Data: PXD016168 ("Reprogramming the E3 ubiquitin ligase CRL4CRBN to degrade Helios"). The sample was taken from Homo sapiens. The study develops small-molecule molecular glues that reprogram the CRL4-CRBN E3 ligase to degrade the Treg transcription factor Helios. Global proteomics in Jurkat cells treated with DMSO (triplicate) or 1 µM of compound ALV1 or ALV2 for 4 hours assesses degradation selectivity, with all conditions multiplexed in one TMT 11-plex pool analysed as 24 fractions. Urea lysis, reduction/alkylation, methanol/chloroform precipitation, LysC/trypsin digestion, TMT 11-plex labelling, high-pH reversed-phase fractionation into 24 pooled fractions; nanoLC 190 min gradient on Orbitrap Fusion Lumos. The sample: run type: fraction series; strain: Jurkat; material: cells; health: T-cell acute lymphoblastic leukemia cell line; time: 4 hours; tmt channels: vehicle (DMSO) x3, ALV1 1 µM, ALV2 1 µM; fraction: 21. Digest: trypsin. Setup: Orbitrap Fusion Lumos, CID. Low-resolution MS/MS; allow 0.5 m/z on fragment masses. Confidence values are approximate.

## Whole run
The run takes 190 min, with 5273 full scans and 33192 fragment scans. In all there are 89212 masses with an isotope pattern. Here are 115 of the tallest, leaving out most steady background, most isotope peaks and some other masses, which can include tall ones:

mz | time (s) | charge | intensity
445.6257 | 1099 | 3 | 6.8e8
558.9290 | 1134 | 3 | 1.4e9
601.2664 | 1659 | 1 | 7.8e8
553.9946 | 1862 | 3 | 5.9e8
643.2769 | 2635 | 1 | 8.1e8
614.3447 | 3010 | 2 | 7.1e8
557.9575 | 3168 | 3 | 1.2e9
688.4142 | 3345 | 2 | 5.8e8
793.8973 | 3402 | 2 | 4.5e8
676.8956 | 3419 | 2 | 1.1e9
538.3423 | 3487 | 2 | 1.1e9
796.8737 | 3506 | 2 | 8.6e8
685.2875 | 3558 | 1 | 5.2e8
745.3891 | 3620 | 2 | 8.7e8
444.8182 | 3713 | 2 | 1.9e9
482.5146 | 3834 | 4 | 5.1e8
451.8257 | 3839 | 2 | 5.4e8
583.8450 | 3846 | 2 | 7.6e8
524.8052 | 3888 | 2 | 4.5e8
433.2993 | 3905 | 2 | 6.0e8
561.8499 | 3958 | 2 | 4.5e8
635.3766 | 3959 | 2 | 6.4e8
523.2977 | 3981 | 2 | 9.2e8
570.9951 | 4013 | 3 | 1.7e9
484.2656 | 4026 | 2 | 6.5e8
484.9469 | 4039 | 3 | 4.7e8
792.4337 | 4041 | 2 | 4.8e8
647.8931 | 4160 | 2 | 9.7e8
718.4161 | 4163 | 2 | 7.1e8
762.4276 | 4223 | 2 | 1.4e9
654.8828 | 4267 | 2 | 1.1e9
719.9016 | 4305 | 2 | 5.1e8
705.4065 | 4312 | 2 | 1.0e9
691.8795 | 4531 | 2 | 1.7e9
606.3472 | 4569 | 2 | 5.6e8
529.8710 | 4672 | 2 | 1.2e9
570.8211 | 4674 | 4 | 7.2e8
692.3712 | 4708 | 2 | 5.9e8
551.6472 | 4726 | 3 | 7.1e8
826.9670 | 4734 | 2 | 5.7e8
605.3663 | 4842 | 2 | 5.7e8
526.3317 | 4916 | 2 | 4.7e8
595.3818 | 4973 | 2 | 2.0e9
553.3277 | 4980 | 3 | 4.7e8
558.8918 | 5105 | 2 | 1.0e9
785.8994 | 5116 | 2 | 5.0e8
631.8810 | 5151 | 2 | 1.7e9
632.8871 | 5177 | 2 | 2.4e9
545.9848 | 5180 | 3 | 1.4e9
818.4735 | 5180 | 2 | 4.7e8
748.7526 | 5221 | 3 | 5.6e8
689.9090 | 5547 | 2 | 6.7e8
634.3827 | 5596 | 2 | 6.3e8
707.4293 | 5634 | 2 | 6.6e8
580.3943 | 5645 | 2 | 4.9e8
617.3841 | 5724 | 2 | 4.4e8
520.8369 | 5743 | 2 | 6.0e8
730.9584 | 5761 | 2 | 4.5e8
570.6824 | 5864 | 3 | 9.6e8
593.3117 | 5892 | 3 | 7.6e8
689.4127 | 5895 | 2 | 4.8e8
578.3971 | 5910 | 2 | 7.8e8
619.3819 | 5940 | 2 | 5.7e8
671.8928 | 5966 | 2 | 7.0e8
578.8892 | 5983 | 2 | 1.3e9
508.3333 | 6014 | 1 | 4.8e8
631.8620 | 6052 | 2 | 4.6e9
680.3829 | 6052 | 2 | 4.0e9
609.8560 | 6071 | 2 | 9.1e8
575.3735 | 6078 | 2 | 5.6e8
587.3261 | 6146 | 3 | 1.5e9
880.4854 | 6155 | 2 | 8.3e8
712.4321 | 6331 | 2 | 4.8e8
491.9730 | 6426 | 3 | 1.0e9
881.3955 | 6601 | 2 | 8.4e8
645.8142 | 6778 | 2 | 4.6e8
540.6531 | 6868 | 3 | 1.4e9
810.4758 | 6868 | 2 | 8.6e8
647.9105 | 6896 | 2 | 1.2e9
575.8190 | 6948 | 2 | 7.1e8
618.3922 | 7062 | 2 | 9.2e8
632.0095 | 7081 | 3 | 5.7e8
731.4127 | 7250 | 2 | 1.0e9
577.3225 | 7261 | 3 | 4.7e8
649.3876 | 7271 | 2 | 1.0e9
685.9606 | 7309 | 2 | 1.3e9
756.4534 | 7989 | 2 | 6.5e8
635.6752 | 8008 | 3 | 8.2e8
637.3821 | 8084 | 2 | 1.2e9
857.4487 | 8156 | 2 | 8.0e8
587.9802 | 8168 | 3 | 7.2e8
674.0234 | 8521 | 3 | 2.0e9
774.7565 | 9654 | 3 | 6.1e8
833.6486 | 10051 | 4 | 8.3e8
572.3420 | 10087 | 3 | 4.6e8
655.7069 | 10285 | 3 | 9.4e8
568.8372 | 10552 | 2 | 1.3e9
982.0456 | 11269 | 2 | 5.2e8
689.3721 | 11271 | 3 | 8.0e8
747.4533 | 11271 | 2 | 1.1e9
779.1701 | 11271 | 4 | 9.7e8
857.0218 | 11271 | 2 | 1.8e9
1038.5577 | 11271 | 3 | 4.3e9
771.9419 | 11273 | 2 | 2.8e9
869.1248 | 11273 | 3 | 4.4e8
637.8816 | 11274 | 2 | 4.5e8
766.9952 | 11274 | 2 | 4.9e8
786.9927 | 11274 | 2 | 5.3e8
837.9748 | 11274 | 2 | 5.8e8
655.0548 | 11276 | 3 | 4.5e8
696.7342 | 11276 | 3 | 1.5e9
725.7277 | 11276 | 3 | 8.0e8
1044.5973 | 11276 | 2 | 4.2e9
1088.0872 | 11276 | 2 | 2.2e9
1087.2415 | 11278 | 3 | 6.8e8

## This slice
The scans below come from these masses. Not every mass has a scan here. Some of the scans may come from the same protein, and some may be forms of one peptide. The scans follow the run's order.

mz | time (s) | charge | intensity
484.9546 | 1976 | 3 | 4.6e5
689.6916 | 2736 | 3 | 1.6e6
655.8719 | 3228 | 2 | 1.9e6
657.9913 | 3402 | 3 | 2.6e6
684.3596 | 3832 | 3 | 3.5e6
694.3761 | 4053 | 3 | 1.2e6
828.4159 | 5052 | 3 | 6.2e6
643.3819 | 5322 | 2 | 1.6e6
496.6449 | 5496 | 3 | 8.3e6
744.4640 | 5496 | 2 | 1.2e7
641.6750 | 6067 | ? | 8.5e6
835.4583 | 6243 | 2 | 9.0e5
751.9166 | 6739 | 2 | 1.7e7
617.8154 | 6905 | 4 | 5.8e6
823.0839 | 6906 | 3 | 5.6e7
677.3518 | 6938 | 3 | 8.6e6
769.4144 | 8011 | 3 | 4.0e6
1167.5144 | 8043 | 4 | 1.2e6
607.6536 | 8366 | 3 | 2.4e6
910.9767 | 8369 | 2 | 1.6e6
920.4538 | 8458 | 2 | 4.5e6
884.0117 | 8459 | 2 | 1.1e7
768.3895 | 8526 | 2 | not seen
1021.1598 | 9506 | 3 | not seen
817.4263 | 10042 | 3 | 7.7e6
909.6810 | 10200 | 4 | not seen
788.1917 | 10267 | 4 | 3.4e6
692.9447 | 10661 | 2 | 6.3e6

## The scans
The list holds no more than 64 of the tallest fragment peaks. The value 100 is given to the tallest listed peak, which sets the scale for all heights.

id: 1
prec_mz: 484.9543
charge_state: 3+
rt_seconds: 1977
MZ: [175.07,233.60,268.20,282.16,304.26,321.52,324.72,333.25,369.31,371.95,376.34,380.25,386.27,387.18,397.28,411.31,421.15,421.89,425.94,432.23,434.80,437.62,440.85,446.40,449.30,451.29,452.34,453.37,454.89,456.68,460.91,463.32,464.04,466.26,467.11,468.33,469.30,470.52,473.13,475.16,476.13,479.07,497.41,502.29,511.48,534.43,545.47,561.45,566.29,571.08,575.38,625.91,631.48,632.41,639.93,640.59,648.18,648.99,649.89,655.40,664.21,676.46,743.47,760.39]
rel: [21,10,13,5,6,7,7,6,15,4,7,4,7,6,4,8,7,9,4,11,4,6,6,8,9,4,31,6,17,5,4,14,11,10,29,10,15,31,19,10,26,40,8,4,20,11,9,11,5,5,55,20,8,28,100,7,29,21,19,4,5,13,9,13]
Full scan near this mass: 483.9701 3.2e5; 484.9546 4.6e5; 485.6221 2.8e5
Putative peptide: [+229.1629]-RPPLQSLQER
Probability correct: 99%
Source protein: Rho GTPase-activating protein 9 (ARHGAP9, Q9BRR9)
Fragment assignments: 175.07 is y1, 304.26 is y2, 386.27 is b1, 411.31 is b5 2+, 432.23 is y3, 454.89 is b6 2+, 466.26 is b2-NH3, 479.07 is p-H2O 3+, 511.48 is b7 2+, 534.43 is y9 2+, 545.47 is y4, 575.38 is b8 2+, 632.41 is y5, 639.93 is b9 2+, 676.46 is b4-NH3, 760.39 is y6

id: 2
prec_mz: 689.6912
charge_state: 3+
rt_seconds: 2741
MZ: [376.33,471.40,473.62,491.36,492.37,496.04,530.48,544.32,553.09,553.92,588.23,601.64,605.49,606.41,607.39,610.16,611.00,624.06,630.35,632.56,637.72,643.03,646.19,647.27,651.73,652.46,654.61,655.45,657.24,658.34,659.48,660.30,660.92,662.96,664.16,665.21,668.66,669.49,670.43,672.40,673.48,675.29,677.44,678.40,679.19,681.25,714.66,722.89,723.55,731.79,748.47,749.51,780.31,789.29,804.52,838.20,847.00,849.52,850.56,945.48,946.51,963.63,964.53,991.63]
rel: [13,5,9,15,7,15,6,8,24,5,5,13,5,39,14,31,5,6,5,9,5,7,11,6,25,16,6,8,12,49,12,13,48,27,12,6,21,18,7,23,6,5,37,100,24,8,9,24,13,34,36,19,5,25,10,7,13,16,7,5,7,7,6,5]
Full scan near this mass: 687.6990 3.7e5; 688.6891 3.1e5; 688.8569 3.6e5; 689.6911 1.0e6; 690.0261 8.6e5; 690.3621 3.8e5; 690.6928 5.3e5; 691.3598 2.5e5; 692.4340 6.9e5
Putative peptide: K[+229.1629]LGEM[+15.9949]WNNTAADDK[+229.1629]
Probability correct: 85%
Other contenders: [+229.1629]-KLGEM[+15.9949]WNNTAADDK[+229.1629] (confidence 15%)
Source protein: High mobility group protein B1 (HMGB1, P09429) (or a close relative)
Fragment assignments (top candidate): 376.33 is y1, 471.40 is b2, 491.36 is y2, 496.04 is b6 2+, 553.09 is b7 2+, 606.41 is y3, 607.39 is y3 M+1, 610.16 is b8 2+, 632.56 is y9 2+, 660.30 is b9 2+ or y4-NH3, 677.44 is y4, 731.79 is b11 2+, 748.47 is y5, 749.51 is y5 M+1, 789.29 is b12 2+, 804.52 is b5, 849.52 is y6, 850.56 is y6 M+1, 946.51 is y7-NH3, 963.63 is y7

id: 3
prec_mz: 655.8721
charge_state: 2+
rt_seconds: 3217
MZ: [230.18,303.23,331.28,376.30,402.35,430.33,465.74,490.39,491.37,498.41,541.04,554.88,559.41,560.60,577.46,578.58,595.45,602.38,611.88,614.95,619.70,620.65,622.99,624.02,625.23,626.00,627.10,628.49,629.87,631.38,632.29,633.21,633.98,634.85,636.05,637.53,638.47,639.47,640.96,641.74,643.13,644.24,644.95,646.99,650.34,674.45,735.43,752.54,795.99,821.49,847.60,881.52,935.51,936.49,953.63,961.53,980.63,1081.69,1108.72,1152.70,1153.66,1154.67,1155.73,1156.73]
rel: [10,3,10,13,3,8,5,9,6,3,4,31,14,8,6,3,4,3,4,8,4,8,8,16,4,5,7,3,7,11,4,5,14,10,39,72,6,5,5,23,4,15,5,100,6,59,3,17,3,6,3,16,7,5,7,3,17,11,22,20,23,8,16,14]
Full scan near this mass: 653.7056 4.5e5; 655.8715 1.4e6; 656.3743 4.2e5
Putative peptide: [+229.1629]-TVEDFNK[+229.1629]
Probability correct: 99%
Source protein: PHD finger protein 13 (PHF13, Q86YI8)
Fragment assignments: 303.23 is a1, 331.28 is b1, 376.30 is y1, 402.35 is a2, 430.33 is b2, 490.39 is y2, 559.41 is b3, 637.53 is y3, 638.47 is y3 M+1, 646.99 is p-H2O 2+, 674.45 is b4, 735.43 is y4-NH3, 752.54 is y4, 821.49 is b5, 881.52 is y5, 935.51 is b6, 936.49 is b6 M+1, 980.63 is y6

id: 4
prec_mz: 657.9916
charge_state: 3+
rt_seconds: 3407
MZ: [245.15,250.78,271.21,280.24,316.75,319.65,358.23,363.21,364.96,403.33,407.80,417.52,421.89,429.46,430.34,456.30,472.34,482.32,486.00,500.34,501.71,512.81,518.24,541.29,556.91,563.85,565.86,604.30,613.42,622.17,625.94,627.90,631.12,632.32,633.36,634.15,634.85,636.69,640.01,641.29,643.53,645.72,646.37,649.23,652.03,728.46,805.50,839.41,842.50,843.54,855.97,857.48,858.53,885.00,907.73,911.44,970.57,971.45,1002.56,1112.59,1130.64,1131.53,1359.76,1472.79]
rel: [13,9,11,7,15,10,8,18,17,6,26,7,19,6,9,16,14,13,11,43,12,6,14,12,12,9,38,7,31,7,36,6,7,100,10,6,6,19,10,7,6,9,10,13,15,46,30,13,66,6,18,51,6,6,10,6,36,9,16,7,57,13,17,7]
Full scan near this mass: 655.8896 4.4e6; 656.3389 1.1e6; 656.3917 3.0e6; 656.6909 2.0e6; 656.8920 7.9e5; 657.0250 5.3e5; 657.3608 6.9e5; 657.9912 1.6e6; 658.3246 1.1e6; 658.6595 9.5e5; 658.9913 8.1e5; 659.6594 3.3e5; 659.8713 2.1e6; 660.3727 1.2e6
Putative peptide: [+229.1629]-QNC[+57.0215]PIC[+57.0215]LEDIHTSR
Probability correct: 99%
Source protein: RING finger and CHY zinc finger domain-containing protein 1 (RCHY1, Q96PM5)
Fragment assignments: 245.15 is y2-NH3, 250.78 is y4 2+, 316.75 is b3 2+, 358.23 is b1, 363.21 is y3, 364.96 is y6 2+, 421.89 is b5 2+, 429.46 is y7 2+, 472.34 is b2, 482.32 is y4-H2O, 486.00 is y8 2+, 500.34 is y4, 556.91 is y9-H2O 2+, 565.86 is y9 2+, 604.30 is a3, 613.42 is y5, 632.32 is b3, 633.36 is b3 M+1, 652.03 is p-H2O 3+, 728.46 is y6, 805.50 is b11 2+, 842.50 is b5, 843.54 is b5 M+1, 855.97 is b12 2+, 857.48 is y7, 858.53 is y7 M+1, 970.57 is y8, 971.45 is y8 M+1, 1002.56 is b6, 1112.59 is y9-H2O, 1130.64 is y9, 1131.53 is y9 M+1, 1359.76 is b9, 1472.79 is b10

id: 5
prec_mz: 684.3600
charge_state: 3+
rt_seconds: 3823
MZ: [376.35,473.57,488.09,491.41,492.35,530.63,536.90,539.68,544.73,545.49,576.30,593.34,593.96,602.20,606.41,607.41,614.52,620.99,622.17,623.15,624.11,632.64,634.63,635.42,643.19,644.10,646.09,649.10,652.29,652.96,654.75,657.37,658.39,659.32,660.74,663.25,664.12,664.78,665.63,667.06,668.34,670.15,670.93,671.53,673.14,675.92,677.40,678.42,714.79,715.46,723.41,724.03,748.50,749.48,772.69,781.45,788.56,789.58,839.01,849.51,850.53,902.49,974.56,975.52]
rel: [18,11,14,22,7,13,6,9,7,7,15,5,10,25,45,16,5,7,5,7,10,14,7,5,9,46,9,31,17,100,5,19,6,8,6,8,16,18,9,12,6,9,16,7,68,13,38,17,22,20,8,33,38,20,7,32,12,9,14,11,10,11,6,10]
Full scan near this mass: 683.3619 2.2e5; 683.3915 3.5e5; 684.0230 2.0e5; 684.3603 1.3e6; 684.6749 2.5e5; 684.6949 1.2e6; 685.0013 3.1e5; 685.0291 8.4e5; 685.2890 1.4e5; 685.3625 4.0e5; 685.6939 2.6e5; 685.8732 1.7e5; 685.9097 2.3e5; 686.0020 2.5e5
Against scan 2, this peptide measures about 15.99 Da lighter. Recurring here: scan 2's y1, y2, y3, y4, y5, y6 and y9 2+. Moved by the same mass, divided by the ion's charge: scan 2's b5 to 788.56, b6 2+ to 488.09, b8 2+ to 602.20, b11 2+ to 723.41.
Putative peptide: K[+229.1629]LGEMWNNTAADDK[+229.1629]
Probability correct: 95%
Source protein: High mobility group protein B1 (HMGB1, P09429) (or a close relative)
Fragment assignments: 376.35 is y1, 488.09 is b6 2+, 491.41 is y2, 492.35 is y2 M+1, 539.68 is y8 2+, 602.20 is b8 2+, 606.41 is y3, 607.41 is y3 M+1, 632.64 is y9 2+, 677.40 is y4, 678.42 is y4 M+1, 723.41 is b11 2+, 748.50 is y5, 749.48 is y5 M+1, 788.56 is b5, 849.51 is y6, 974.56 is b6

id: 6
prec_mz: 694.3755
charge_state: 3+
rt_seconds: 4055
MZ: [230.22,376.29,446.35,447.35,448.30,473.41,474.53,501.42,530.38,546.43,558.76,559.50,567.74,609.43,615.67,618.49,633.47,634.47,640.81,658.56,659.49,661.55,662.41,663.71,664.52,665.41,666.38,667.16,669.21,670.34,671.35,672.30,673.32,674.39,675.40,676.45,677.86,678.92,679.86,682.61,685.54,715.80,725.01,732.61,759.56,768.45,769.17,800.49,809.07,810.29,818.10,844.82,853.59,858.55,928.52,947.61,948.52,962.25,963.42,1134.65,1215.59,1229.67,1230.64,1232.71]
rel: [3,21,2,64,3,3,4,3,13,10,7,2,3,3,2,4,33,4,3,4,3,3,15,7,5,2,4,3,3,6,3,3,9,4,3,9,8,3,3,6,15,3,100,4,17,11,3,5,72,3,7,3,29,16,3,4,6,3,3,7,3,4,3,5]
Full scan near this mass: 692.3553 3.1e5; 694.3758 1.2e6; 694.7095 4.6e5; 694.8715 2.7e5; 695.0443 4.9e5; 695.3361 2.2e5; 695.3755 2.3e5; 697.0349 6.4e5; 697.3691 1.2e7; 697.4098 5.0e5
Putative peptide: [+229.1629]-TSSDNN[+0.9840]VSVTNVSVAK[+229.1629]
Probability correct: 65%
Other contenders: [+229.1629]-TSSDN[+0.9840]NVSVTNVSVAK[+229.1629] (confidence 25%); [+229.1629]-TSSDNNVSVTN[+0.9840]VSVAK[+229.1629] (confidence 5%)
Source protein: RecQ-like DNA helicase BLM (BLM, P54132)
Fragment assignments (top candidate): 376.29 is y1, 447.35 is y2, 448.30 is y2 M+1, 546.43 is y3, 618.49 is b10 2+, 633.47 is y4, 634.47 is y4 M+1, 725.01 is b12 2+, 732.61 is y5, 759.56 is b13-H2O 2+, 768.45 is b13 2+, 809.07 is b14-H2O 2+, 818.10 is b14 2+, 853.59 is b15 2+, 947.61 is y7, 948.52 is b7, 1134.65 is b9, 1232.71 is y10

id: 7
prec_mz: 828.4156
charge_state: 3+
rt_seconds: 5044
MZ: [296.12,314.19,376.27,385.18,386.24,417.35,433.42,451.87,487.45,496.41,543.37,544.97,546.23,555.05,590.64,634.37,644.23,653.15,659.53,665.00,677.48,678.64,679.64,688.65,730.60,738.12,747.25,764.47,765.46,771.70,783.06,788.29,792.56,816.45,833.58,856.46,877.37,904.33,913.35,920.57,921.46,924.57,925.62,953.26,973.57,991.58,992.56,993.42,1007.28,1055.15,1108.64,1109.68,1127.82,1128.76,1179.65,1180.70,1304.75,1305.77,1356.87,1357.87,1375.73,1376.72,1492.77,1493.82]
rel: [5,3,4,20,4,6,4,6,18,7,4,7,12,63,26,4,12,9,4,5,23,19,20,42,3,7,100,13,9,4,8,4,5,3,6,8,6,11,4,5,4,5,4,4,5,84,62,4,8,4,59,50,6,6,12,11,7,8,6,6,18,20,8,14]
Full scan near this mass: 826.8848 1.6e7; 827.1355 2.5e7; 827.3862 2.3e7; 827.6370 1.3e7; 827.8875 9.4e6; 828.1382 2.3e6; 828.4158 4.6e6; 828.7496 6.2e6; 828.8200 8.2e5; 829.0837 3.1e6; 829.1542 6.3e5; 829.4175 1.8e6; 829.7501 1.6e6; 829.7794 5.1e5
Putative peptide: [+229.1629]-VASM[+15.9949]AQSAPSEAPSC[+57.0215]SPFGK[+229.1629]
Probability correct: 99%
Source protein: 55 kDa erythrocyte membrane protein (MPP1, Q00013)
Fragment assignments: 376.27 is y1, 433.42 is y2, 487.45 is b3, 555.05 is y8 2+, 590.64 is y9 2+, 634.37 is b4, 653.15 is b11 2+, 659.53 is y4-H2O, 677.48 is y4, 679.64 is b12-H2O 2+, 688.65 is b12 2+, 747.25 is y12 2+, 764.47 is y5, 816.45 is b6-NH3, 833.58 is b6, 904.33 is b16 2+, 920.57 is b7, 921.46 is b7 M+1, 924.57 is y6, 973.57 is b8-H2O, 991.58 is b8, 992.56 is b8 M+1, 1108.64 is y8, 1109.68 is y8 M+1, 1179.65 is y9, 1304.75 is b11, 1375.73 is b12, 1492.77 is y12

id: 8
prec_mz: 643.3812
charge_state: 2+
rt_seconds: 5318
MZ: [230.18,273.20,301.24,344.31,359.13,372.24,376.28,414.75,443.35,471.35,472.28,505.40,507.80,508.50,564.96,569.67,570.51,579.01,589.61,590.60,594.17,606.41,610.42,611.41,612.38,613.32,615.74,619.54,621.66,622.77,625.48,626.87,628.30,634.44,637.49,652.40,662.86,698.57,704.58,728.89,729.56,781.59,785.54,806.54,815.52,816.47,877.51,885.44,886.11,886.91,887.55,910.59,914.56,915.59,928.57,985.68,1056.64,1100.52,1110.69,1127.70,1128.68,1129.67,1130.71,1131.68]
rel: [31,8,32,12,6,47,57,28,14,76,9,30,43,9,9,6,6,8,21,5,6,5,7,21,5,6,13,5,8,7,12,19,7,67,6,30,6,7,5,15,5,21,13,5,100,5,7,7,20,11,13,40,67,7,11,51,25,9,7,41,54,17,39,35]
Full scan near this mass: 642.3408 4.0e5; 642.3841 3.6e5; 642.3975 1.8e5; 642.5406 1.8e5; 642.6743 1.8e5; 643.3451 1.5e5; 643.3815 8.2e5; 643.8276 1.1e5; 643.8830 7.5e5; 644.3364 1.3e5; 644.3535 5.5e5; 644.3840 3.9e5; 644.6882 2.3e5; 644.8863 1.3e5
Putative peptide: [+229.1629]-AAVYFEK[+229.1629]
Probability correct: 99%
Source protein: Stress-induced-phosphoprotein 1 (STIP1, P31948)
Fragment assignments: 273.20 is a1, 301.24 is b1, 344.31 is a2, 372.24 is b2, 376.28 is y1, 443.35 is a3, 471.35 is b3, 472.28 is b3 M+1, 505.40 is y2, 606.41 is a4, 652.40 is y3, 781.59 is b5, 815.52 is y4, 816.47 is y4 M+1, 910.59 is b6, 914.56 is y5, 915.59 is y5 M+1, 985.68 is y6

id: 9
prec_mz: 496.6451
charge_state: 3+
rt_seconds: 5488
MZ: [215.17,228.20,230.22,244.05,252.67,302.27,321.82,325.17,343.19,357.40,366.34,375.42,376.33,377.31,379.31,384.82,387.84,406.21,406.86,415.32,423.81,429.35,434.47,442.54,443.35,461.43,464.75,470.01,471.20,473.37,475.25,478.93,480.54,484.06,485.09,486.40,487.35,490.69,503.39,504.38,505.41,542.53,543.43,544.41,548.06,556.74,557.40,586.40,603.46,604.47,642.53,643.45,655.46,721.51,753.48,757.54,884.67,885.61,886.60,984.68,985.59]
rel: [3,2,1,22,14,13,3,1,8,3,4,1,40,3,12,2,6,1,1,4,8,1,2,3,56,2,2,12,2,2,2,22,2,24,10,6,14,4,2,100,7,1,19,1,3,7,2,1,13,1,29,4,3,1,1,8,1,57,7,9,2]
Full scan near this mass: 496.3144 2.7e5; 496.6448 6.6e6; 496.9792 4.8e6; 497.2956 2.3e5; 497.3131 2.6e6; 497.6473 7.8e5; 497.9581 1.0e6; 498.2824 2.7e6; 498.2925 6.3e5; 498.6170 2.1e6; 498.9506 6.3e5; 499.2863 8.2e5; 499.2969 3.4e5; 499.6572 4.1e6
Putative peptide: [+229.1629]-SLIVDQVQK[+229.1629]
Probability correct: 99%
Source protein: RecQ-like DNA helicase BLM (BLM, P54132)
Fragment assignments: 252.67 is y2 2+, 302.27 is y3 2+, 321.82 is b4 2+, 366.34 is y4 2+, 376.33 is y1, 377.31 is y1 M+1, 379.31 is b5 2+, 423.81 is y5 2+, 443.35 is b6 2+, 484.06 is b7-H2O 2+, 486.40 is y2-H2O, 487.35 is y2-NH3, 504.38 is y2, 505.41 is y2 M+1, 543.43 is b3, 544.41 is b3 M+1, 548.06 is b8-H2O 2+, 603.46 is y3, 604.47 is y3 M+1, 642.53 is b4, 643.45 is b4 M+1, 757.54 is b5, 885.61 is b6, 886.60 is b6 M+1, 984.68 is b7, 985.59 is b7 M+1

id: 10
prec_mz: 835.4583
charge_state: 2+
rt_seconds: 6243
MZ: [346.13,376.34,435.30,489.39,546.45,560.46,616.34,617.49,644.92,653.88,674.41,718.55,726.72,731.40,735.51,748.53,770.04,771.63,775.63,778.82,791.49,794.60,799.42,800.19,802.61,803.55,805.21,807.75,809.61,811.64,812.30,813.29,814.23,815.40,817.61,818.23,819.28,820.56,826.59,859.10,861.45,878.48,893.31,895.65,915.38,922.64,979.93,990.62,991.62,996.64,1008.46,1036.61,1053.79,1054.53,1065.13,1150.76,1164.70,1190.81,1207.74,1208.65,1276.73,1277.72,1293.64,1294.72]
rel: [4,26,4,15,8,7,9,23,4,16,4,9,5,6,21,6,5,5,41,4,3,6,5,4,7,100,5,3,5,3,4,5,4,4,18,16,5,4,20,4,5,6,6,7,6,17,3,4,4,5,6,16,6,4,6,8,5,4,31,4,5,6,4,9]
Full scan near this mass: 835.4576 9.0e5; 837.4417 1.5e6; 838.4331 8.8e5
Putative peptide: LSYVGNNFGTGALK[+229.1629]
Probability correct: 99%
Source protein: DNA-directed RNA polymerase I subunit RPA49 (POLR1E, Q9GZS1)
Fragment assignments: 376.34 is y1, 435.30 is a4, 489.39 is y2, 560.46 is y3, 616.34 is b6-H2O, 617.49 is y4, 653.88 is y11 2+, 718.55 is y5, 731.40 is b7-NH3, 735.51 is y12 2+, 748.53 is b7, 775.63 is y6, 826.59 is p-H2O 2+, 878.48 is b8-NH3, 895.65 is b8, 922.64 is y7, 1036.61 is y8, 1150.76 is y9, 1207.74 is y10, 1208.65 is y10 M+1, 1276.73 is b13-H2O, 1277.72 is b13-NH3, 1294.72 is b13

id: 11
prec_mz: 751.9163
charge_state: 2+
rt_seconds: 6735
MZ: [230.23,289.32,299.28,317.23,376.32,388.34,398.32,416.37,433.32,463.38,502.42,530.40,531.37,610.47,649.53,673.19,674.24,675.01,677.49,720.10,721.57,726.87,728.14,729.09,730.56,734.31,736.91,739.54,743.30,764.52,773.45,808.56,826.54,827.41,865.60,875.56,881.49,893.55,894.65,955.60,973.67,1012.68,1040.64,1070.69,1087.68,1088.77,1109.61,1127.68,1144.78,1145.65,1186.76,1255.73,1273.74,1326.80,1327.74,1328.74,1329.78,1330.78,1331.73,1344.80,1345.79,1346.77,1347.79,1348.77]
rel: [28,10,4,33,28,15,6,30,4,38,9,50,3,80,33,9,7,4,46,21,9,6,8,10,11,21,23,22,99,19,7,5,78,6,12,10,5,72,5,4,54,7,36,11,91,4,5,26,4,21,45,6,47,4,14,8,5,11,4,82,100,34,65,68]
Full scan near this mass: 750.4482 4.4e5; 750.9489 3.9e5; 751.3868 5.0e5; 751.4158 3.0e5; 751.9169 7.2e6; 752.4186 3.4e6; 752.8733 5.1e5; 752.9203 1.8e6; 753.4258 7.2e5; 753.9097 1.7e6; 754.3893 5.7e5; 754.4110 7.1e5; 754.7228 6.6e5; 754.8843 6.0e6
Putative peptide: [+229.1629]-SVNFSEFSK[+229.1629]
Probability correct: 99%
Source protein: High mobility group protein B1 (HMGB1, P09429)
Fragment assignments: 289.32 is a1, 317.23 is b1, 376.32 is y1, 388.34 is a2, 398.32 is b2-H2O, 416.37 is b2, 463.38 is y2, 502.42 is a3, 530.40 is b3, 531.37 is b3 M+1, 610.47 is y3, 677.49 is b4, 721.57 is y4-H2O, 739.54 is y4, 743.30 is p-H2O 2+, 764.52 is b5, 808.56 is y5-H2O, 826.54 is y5, 827.41 is y5 M+1, 875.56 is b6-H2O, 893.55 is b6, 894.65 is b6 M+1, 955.60 is y6-H2O, 973.67 is y6, 1012.68 is a7, 1040.64 is b7, 1070.69 is y7-NH3, 1087.68 is y7, 1088.77 is y7 M+1, 1109.61 is b8-H2O, 1127.68 is b8, 1186.76 is y8

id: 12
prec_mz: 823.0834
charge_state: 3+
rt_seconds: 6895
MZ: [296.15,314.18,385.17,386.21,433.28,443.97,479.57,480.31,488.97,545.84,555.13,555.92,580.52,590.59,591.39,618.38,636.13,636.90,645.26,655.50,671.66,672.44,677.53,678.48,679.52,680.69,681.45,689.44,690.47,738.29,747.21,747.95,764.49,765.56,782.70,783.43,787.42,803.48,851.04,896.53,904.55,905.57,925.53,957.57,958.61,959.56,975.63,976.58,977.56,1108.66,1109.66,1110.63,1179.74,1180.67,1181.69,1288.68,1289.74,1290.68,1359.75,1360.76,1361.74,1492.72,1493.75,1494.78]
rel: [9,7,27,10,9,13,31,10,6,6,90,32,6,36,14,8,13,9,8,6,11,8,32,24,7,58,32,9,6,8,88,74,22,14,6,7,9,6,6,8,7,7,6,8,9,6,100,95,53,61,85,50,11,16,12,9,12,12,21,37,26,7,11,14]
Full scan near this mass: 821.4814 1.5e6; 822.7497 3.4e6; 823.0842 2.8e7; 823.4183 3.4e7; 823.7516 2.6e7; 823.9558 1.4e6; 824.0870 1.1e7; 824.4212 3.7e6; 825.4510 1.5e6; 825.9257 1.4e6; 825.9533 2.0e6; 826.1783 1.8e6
Relative to scan 7, the neutral mass is about 16.00 Da lighter. Shared peaks include scan 7's y4, y5, y8, y8 2+, y9, y9 2+, y12 and y12 2+. Moved by the same mass, divided by the ion's charge: scan 7's b4 to 618.38, b7 to 904.55, b8 to 975.63, b11 to 1288.68, b11 2+ to 645.26.
Putative peptide: [+229.1629]-VASMAQSAPSEAPSC[+57.0215]SPFGK[+229.1629]
Probability correct: 99%
Source protein: 55 kDa erythrocyte membrane protein (MPP1, Q00013)
Fragment assignments: 433.28 is y2, 555.13 is y8 2+, 590.59 is y9 2+, 618.38 is b4, 636.13 is b11-H2O 2+, 645.26 is b11 2+, 671.66 is b12-H2O 2+, 677.53 is y4, 680.69 is b12 2+, 689.44 is b5, 747.21 is y12 2+, 764.49 is y5, 782.70 is y13 2+, 904.55 is b7, 925.53 is y16 2+, 957.57 is b8-H2O, 958.61 is b8-NH3, 959.56 is b8-NH3 M+1, 975.63 is b8, 1108.66 is y8, 1179.74 is y9, 1288.68 is b11, 1359.75 is b12, 1492.72 is y12

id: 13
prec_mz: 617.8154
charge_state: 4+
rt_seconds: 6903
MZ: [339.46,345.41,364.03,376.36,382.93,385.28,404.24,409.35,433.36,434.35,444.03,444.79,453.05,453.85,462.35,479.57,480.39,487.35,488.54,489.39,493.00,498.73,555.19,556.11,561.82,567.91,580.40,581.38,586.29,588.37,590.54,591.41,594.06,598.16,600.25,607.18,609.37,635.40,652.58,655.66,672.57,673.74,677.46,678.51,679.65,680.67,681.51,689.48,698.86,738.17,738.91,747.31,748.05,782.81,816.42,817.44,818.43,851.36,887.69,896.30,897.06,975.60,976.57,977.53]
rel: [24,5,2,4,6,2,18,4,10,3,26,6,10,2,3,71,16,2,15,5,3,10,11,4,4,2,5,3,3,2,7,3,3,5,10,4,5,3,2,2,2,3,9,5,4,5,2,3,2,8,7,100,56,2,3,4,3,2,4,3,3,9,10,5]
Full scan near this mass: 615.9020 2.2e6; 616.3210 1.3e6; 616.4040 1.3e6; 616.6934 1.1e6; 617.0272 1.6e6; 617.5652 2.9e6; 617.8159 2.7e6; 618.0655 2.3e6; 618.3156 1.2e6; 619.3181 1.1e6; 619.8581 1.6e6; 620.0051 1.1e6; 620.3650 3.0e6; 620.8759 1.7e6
Putative peptide: [+229.1629]-VASMAQSAPSEAPSC[+57.0215]SPFGK[+229.1629] at M+1
Probability correct: 99%
Source protein: 55 kDa erythrocyte membrane protein (MPP1, Q00013)
Fragment assignments: 339.46 is y4 2+, 376.36 is y1, 433.36 is y2, 434.35 is y2 M+1, 453.05 is b7 2+, 487.35 is b3, 488.54 is b8 2+, 555.19 is y8 2+, 600.25 is b4-H2O, 677.46 is y4, 689.48 is b5, 747.31 is y12 2+, 817.44 is b6, 818.43 is b6 M+1, 975.60 is b8

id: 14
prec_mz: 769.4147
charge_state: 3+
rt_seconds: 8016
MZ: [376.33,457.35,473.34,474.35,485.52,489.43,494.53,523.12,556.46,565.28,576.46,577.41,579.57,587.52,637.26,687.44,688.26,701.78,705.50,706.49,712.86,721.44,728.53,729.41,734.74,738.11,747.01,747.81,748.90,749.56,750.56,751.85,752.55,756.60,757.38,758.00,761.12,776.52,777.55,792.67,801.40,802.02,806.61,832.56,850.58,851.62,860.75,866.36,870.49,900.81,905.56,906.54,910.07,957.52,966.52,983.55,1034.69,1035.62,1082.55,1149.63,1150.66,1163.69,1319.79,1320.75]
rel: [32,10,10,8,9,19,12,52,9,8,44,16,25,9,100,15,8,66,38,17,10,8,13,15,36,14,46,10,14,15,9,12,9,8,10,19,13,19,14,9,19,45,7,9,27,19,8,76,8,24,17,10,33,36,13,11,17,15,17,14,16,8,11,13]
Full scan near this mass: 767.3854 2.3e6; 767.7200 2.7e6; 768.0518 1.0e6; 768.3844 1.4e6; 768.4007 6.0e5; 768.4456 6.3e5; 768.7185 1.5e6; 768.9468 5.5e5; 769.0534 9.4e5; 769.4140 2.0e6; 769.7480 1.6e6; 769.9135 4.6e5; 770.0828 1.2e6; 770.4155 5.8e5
Putative peptide: [+229.1629]-YLTAATHGLDEEAESLK[+229.1629]
Probability correct: 99%
Source protein: Coatomer subunit alpha (COPA, P53621)
Fragment assignments: 376.33 is y1, 489.43 is y2, 494.53 is b7 2+, 523.12 is b8 2+, 576.46 is y3, 577.41 is y3 M+1, 579.57 is b9 2+, 637.26 is b10 2+, 687.44 is y4-H2O, 688.26 is y4-H2O M+1, 701.78 is b11 2+, 705.50 is y4, 706.49 is y4 M+1, 721.44 is a5, 749.56 is b5, 750.56 is b5 M+1, 776.52 is y5, 792.67 is b13-H2O 2+, 801.40 is b13 2+, 832.56 is b6-H2O, 850.58 is b6 or y14 2+, 866.36 is b14 2+, 905.56 is y6, 906.54 is y6 M+1, 957.52 is y16 2+, 1034.69 is y7, 1149.63 is y8, 1319.79 is y10

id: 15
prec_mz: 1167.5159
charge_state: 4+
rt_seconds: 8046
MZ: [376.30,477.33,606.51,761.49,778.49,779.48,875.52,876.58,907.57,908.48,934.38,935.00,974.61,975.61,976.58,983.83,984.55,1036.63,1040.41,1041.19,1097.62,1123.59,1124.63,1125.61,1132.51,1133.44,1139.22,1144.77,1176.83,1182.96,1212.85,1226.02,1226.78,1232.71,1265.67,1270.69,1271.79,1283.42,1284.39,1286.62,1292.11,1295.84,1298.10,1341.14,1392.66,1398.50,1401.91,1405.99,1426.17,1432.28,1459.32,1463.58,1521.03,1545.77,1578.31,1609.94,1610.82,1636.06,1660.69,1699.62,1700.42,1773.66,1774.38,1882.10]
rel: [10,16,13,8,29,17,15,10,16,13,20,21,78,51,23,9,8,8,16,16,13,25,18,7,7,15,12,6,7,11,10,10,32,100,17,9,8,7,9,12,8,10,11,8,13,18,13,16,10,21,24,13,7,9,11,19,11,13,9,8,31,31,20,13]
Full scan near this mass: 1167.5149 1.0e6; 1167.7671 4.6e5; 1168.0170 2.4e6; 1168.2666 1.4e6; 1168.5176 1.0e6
Putative peptide: [+229.1629]-VESSENVPS[+79.9663]PTHPPVVINAADDDEDDDDQFSEEGDETK[+229.1629]
Probability correct: 75%
Other contenders: [+229.1629]-VESSENVPSPT[+79.9663]HPPVVINAADDDEDDDDQFSEEGDETK[+229.1629] (confidence 5%)
Source protein: Zinc finger CCCH domain-containing protein 11A (ZC3H11A, O75152), if the peptide is right
Fragment assignments (top candidate): 376.30 is y1, 477.33 is y2, 606.51 is y3, 778.49 is y5, 779.48 is y5 M+1, 875.52 is b6, 876.58 is b6 M+1, 907.57 is y6, 974.61 is b7, 975.61 is b7 M+1, 983.83 is b16 2+, 1036.63 is y7, 1040.41 is b17 2+, 1123.59 is y8, 1124.63 is y8 M+1, 1132.51 is b19 2+, 1176.83 is b21-H3PO4 2+, 1226.02 is b21 2+ or y31-H2O 3+, 1270.69 is y9, 1271.79 is y9 M+1, 1283.42 is b22 2+, 1545.77 is a12, 1699.62 is b29 2+

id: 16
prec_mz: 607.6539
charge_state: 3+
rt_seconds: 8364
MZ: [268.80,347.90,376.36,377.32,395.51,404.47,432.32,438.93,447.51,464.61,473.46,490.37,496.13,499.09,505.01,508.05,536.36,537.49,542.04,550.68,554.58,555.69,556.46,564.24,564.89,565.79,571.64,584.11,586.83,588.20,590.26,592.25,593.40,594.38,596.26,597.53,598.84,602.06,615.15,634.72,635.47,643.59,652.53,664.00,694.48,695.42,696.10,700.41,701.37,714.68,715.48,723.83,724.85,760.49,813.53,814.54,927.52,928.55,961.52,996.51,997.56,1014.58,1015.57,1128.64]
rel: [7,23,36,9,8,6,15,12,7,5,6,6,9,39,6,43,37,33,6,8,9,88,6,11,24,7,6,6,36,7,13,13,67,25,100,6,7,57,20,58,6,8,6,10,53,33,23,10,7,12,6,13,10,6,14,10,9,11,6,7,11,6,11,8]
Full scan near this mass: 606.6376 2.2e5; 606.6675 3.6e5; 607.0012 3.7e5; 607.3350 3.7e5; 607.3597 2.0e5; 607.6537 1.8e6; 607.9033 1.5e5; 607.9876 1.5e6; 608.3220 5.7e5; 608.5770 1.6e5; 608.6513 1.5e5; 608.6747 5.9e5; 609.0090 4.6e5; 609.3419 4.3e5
Putative peptide: [+229.1629]-C[+57.0215]FYINSLTGC[+57.0215]K[+229.1629]
Probability correct: 99%
Source protein: Rho GTPase-activating protein 9 (ARHGAP9, Q9BRR9)
Fragment assignments: 268.80 is y2 2+, 347.90 is y4 2+, 376.36 is y1, 377.32 is y1 M+1, 404.47 is y5 2+, 438.93 is y6-H2O 2+, 499.09 is b6-H2O 2+, 505.01 is y7 2+, 508.05 is b6 2+, 536.36 is y2, 564.24 is b7 2+, 593.40 is y3, 594.38 is y3 M+1, 602.06 is p-H2O 3+, 615.15 is b8 2+, 643.59 is b9 2+, 694.48 is y4, 700.41 is b3, 714.68 is b10-H2O 2+, 723.83 is b10 2+, 813.53 is b4, 927.52 is b5, 996.51 is b6-H2O, 997.56 is b6-NH3, 1014.58 is b6

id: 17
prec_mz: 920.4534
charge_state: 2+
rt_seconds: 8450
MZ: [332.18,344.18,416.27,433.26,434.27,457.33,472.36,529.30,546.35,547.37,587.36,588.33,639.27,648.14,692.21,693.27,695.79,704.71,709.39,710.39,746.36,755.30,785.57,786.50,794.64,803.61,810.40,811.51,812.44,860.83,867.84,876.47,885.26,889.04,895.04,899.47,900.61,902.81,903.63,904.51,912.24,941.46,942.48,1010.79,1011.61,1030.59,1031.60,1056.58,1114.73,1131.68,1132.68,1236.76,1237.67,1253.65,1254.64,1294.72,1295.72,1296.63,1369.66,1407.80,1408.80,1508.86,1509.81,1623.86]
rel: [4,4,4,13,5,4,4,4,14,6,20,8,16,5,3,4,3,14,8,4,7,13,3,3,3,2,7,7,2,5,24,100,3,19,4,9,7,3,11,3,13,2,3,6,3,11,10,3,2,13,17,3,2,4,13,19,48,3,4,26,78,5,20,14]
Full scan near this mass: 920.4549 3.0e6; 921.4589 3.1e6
Putative peptide: [+229.1629]-ELDPTNMTYITNQA
Probability correct: 99%
Source protein: Stress-induced-phosphoprotein 1 (STIP1, P31948)
Fragment assignments: 332.18 is y3, 416.27 is y4-NH3, 433.26 is y4, 434.27 is y4 M+1, 472.36 is b2, 529.30 is y5-NH3, 546.35 is y5, 547.37 is y5 M+1, 587.36 is b3, 588.33 is b3 M+1, 709.39 is y6, 710.39 is y6 M+1, 785.57 is b5, 810.40 is y7, 899.47 is b6, 941.46 is y8, 1030.59 is b7, 1114.73 is b8-NH3, 1131.68 is b8, 1253.65 is y11, 1294.72 is b9, 1407.80 is b10, 1508.86 is b11

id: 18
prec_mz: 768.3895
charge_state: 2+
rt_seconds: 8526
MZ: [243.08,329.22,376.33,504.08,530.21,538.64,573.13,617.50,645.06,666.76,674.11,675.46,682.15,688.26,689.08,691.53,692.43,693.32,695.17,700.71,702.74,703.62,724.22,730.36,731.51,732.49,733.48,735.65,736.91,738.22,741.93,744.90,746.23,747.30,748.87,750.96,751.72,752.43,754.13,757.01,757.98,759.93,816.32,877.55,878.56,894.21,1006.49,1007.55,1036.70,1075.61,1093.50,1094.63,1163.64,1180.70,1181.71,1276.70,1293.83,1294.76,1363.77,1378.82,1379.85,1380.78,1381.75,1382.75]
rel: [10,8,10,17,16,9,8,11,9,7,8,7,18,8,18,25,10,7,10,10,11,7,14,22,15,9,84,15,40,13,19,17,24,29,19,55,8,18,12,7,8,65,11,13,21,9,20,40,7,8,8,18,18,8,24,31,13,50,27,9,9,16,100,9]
Putative peptide: [+229.1629]-VQSWFESSLSH
Probability correct: 99%
Source protein: Retinoic acid-induced protein 1 (RAI1, Q7Z5J4)
Fragment assignments: 243.08 is y2, 329.22 is b1, 530.21 is y5, 730.36 is b4, 877.55 is b5, 1006.49 is b6, 1075.61 is b7-H2O, 1093.50 is b7, 1163.64 is b8-NH3, 1180.70 is b8, 1276.70 is b9-NH3, 1293.83 is b9, 1363.77 is b10-NH3, 1380.78 is b10

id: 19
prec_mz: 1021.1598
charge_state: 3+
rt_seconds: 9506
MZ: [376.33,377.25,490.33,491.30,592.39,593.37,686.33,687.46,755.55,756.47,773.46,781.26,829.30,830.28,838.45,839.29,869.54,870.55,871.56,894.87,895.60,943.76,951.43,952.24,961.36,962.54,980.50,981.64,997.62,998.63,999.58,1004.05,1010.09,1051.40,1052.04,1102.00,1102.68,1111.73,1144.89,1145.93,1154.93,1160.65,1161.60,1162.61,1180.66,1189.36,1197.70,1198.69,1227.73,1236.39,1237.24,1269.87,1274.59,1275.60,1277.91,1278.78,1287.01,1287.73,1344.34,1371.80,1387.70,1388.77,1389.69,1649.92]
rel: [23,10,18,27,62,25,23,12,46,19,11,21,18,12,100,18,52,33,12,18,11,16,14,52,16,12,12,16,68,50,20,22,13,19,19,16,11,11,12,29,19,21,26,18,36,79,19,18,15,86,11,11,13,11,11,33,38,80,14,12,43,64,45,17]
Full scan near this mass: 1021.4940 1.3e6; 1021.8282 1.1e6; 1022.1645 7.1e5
Putative peptide: TDC[+57.0215]LPVSSTAQNINFSESIQNYTDK[+229.1629]
Probability correct: 99%
Source protein: RecQ-like DNA helicase BLM (BLM, P54132)
Fragment assignments: 376.33 is y1, 490.33 is b4, 491.30 is y2, 592.39 is y3, 593.37 is y3 M+1, 686.33 is b6, 687.46 is b6 M+1, 755.55 is y4, 756.47 is y4 M+1, 773.46 is b7, 869.54 is y5, 870.55 is y5 M+1, 894.87 is y13 2+, 951.43 is y14 2+, 961.36 is b9, 962.54 is b9 M+1, 980.50 is y6-NH3, 997.62 is y6, 998.63 is y6 M+1, 1051.40 is y16 2+, 1102.00 is y17 2+, 1160.65 is b11, 1180.66 is y8-NH3, 1197.70 is y8, 1274.59 is b12, 1275.60 is b12 M+1, 1287.01 is y21 2+, 1387.70 is b13

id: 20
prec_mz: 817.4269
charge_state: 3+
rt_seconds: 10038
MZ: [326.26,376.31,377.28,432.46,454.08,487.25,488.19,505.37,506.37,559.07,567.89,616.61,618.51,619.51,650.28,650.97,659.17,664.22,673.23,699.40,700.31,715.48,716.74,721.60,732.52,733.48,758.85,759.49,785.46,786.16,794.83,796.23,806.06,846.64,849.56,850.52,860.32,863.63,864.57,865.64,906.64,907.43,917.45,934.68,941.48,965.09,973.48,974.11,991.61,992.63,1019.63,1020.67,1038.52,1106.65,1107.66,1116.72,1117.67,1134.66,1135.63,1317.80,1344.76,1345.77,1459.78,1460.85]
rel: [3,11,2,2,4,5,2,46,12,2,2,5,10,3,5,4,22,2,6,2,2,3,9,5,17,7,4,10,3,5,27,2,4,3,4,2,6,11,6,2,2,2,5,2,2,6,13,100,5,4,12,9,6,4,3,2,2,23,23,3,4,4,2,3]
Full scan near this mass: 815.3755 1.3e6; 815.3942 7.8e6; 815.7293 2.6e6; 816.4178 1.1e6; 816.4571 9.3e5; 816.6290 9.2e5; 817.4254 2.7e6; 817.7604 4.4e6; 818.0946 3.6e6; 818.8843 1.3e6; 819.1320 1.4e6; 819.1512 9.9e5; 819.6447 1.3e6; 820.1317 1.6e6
Putative peptide: [+229.1629]-QFSEQGLDPIDGAMNIEK[+229.1629]
Probability correct: 99%
Source protein: Double-stranded RNA-binding protein Staufen homolog 2 (STAU2, Q9NUL3)
Fragment assignments: 376.31 is y1, 377.28 is y1 M+1, 432.46 is y5 2+, 505.37 is y2 or b2, 616.61 is b9 2+, 618.51 is y3, 619.51 is y3 M+1, 659.17 is y10 2+, 715.48 is y4-NH3, 716.74 is y11 2+, 732.52 is y4, 733.48 is y4 M+1, 758.85 is b12 2+, 785.46 is b13-H2O 2+, 794.83 is b13 2+, 849.56 is b5, 850.52 is b5 M+1, 863.63 is y5, 864.57 is y5 M+1, 906.64 is b6, 934.68 is y6, 973.48 is y16 2+ or b16 2+, 991.61 is y7, 992.63 is y7 M+1, 1019.63 is b7, 1020.67 is b7 M+1, 1106.65 is y8, 1107.66 is y8 M+1, 1117.67 is b8-NH3, 1134.66 is b8, 1344.76 is b10, 1459.78 is b11

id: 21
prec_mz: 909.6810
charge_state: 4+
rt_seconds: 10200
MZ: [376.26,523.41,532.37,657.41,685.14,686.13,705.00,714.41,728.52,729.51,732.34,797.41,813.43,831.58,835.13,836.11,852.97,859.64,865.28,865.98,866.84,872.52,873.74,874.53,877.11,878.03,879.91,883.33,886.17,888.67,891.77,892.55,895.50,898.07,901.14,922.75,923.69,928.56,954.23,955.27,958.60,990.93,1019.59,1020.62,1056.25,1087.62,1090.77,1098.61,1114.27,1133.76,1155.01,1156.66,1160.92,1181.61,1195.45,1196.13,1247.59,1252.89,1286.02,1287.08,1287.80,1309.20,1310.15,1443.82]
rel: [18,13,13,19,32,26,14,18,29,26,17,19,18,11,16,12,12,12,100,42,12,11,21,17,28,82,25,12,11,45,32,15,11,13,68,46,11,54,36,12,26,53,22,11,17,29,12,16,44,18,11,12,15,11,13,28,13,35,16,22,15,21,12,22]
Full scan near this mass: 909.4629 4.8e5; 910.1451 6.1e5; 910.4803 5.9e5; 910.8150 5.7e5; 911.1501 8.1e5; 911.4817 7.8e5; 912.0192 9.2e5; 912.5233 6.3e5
Putative peptide: [+229.1629]-NPTDAYQLNYDMHN[+0.9840]PFDIC[+57.0215]AASYRPIYR
Probability correct: 70%
Source protein: Coatomer subunit alpha (COPA, P53621), if the peptide is right
Fragment assignments: 657.41 is b4, 705.00 is y17 3+, 728.52 is b5, 865.28 is y14 2+, 891.77 is b6, 922.75 is y15 2+, 954.23 is b14 2+ or y7, 990.93 is y16 2+, 1019.59 is b7, 1020.62 is b7 M+1, 1114.27 is y18 2+, 1181.61 is b18-H2O 2+, 1252.89 is y20 2+, 1309.20 is y21 2+

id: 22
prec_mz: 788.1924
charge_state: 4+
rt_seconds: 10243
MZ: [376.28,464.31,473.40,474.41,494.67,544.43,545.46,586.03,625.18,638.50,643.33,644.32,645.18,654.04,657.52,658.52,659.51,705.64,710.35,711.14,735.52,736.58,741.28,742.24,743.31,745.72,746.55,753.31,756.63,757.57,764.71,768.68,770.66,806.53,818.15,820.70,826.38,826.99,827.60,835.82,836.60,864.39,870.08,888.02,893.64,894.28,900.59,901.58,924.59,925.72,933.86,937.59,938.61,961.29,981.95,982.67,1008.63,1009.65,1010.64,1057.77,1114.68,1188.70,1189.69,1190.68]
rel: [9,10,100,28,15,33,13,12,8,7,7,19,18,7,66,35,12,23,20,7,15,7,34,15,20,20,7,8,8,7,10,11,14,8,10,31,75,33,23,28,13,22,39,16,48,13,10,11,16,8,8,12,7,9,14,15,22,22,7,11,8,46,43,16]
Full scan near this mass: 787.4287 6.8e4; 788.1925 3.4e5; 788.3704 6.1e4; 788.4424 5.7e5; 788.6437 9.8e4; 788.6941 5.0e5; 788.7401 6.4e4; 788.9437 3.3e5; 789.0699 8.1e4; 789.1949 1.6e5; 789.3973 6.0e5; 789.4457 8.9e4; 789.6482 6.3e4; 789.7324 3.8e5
Putative peptide: [+229.1629]-QETAQISSNPPTSVPTAPALSSVIAPK[+229.1629]
Probability correct: 90%
Source protein: TOM1-like protein 1 (TOM1L1, O75674)
Fragment assignments: 376.28 is y1, 473.40 is y2, 474.41 is y2 M+1, 544.43 is y3, 545.46 is y3 M+1, 657.52 is y4, 658.52 is y4 M+1, 741.28 is y13 2+, 756.63 is y5, 835.82 is b14 2+, 900.59 is b6, 961.29 is b17-H2O 2+, 981.95 is y18 2+, 1114.68 is y9, 1188.70 is b9, 1189.69 is b9 M+1

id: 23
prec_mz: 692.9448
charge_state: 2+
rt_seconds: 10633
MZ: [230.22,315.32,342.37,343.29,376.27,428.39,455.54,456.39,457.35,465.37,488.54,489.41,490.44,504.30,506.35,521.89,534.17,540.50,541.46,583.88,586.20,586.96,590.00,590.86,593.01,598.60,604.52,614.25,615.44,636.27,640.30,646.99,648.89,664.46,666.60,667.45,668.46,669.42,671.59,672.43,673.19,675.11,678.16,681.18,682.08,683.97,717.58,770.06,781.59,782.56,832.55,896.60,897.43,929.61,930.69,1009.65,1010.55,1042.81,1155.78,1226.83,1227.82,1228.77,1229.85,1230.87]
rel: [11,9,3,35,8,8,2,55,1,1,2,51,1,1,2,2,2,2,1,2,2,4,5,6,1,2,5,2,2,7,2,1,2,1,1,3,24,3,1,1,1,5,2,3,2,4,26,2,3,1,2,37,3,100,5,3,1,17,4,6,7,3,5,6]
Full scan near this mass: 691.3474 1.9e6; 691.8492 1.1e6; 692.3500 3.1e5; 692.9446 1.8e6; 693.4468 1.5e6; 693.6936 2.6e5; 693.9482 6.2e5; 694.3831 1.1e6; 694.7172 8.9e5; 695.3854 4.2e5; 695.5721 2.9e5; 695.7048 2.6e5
Putative peptide: [+229.1629]-LIPDIDLK[+229.1629]
Probability correct: 99%
Source protein: SWI/SNF complex subunit SMARCC1 (SMARCC1, Q92922)
Fragment assignments: 315.32 is a1, 343.29 is b1, 376.27 is y1, 428.39 is a2, 456.39 is b2, 457.35 is b2 M+1, 489.41 is y2, 490.44 is y2 M+1, 604.52 is y3, 668.46 is b4, 669.42 is b4 M+1, 683.97 is p-H2O 2+, 717.58 is y4, 781.59 is b5, 782.56 is b5 M+1, 832.55 is y5, 896.60 is b6, 897.43 is b6 M+1, 929.61 is y6, 930.69 is y6 M+1, 1009.65 is b7, 1010.55 is b7 M+1, 1042.81 is y7

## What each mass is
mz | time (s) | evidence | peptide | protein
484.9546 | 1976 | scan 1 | [+229.1629]-RPPLQSLQER | ARHGAP9
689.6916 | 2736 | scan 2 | K[+229.1629]LGEM[+15.9949]WNNTAADDK[+229.1629] (site uncertain) | HMGB1 (or a close relative)
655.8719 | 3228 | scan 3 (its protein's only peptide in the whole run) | [+229.1629]-TVEDFNK[+229.1629] | PHF13 (rests on one peptide)
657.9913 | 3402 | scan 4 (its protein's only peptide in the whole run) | [+229.1629]-QNC[+57.0215]PIC[+57.0215]LEDIHTSR | RCHY1 (rests on one peptide)
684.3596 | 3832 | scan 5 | K[+229.1629]LGEMWNNTAADDK[+229.1629] | HMGB1 (or a close relative)
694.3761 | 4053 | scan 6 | [+229.1629]-TSSDNN[+0.9840]VSVTNVSVAK[+229.1629] (site uncertain) | BLM
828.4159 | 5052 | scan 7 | [+229.1629]-VASM[+15.9949]AQSAPSEAPSC[+57.0215]SPFGK[+229.1629] | MPP1
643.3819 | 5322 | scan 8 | [+229.1629]-AAVYFEK[+229.1629] | STIP1
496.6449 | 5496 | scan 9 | [+229.1629]-SLIVDQVQK[+229.1629] | BLM
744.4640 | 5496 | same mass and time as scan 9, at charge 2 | [+229.1629]-SLIVDQVQK[+229.1629] | BLM
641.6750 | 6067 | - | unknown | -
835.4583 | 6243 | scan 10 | LSYVGNNFGTGALK[+229.1629] | POLR1E
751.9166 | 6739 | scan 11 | [+229.1629]-SVNFSEFSK[+229.1629] | HMGB1
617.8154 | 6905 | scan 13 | [+229.1629]-VASMAQSAPSEAPSC[+57.0215]SPFGK[+229.1629] at M+1 | MPP1
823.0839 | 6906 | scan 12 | [+229.1629]-VASMAQSAPSEAPSC[+57.0215]SPFGK[+229.1629] | MPP1
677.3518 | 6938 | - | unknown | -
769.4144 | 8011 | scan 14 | [+229.1629]-YLTAATHGLDEEAESLK[+229.1629] | COPA
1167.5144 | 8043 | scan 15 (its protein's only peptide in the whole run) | [+229.1629]-VESSENVPS[+79.9663]PTHPPVVINAADDDEDDDDQFSEEGDETK[+229.1629] (uncertain) | ZC3H11A, if the peptide is right (rests on one peptide)
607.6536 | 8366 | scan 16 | [+229.1629]-C[+57.0215]FYINSLTGC[+57.0215]K[+229.1629] | ARHGAP9
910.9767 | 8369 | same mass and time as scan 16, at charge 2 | [+229.1629]-C[+57.0215]FYINSLTGC[+57.0215]K[+229.1629] | ARHGAP9
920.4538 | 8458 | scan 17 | [+229.1629]-ELDPTNMTYITNQA | STIP1
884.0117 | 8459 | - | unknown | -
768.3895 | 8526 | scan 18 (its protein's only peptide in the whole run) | [+229.1629]-VQSWFESSLSH | RAI1 (rests on one peptide)
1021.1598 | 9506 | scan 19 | TDC[+57.0215]LPVSSTAQNINFSESIQNYTDK[+229.1629] | BLM
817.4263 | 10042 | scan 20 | [+229.1629]-QFSEQGLDPIDGAMNIEK[+229.1629] | STAU2
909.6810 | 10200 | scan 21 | [+229.1629]-NPTDAYQLNYDMHN[+0.9840]PFDIC[+57.0215]AASYRPIYR (uncertain) | COPA, if the peptide is right
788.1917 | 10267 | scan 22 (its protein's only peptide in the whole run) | [+229.1629]-QETAQISSNPPTSVPTAPALSSVIAPK[+229.1629] | TOM1L1 (rests on one peptide)
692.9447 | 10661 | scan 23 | [+229.1629]-LIPDIDLK[+229.1629] | SMARCC1

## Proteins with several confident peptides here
- Scans 1 and 16: 2 peptides of Rho GTPase-activating protein 9 (ARHGAP9, Q9BRR9). These scans cover residues 230-240 and 523-532 of its 750 residues.
- Scans 2, 5 and 11: 2 peptides of High mobility group protein B1 (HMGB1, P09429). These scans cover residues 35-43 and 128-141 of its 215 residues. 1 of the peptides could also come from a close relative.
- Scans 6, 9 and 19: 3 peptides of RecQ-like DNA helicase BLM (BLM, P54132). These scans cover residues 41-56, 605-629 and 718-726 of its 1417 residues.
- Scans 8 and 17: 2 peptides of Stress-induced-phosphoprotein 1 (STIP1, P31948). These scans cover residues 253-272 of its 543 residues.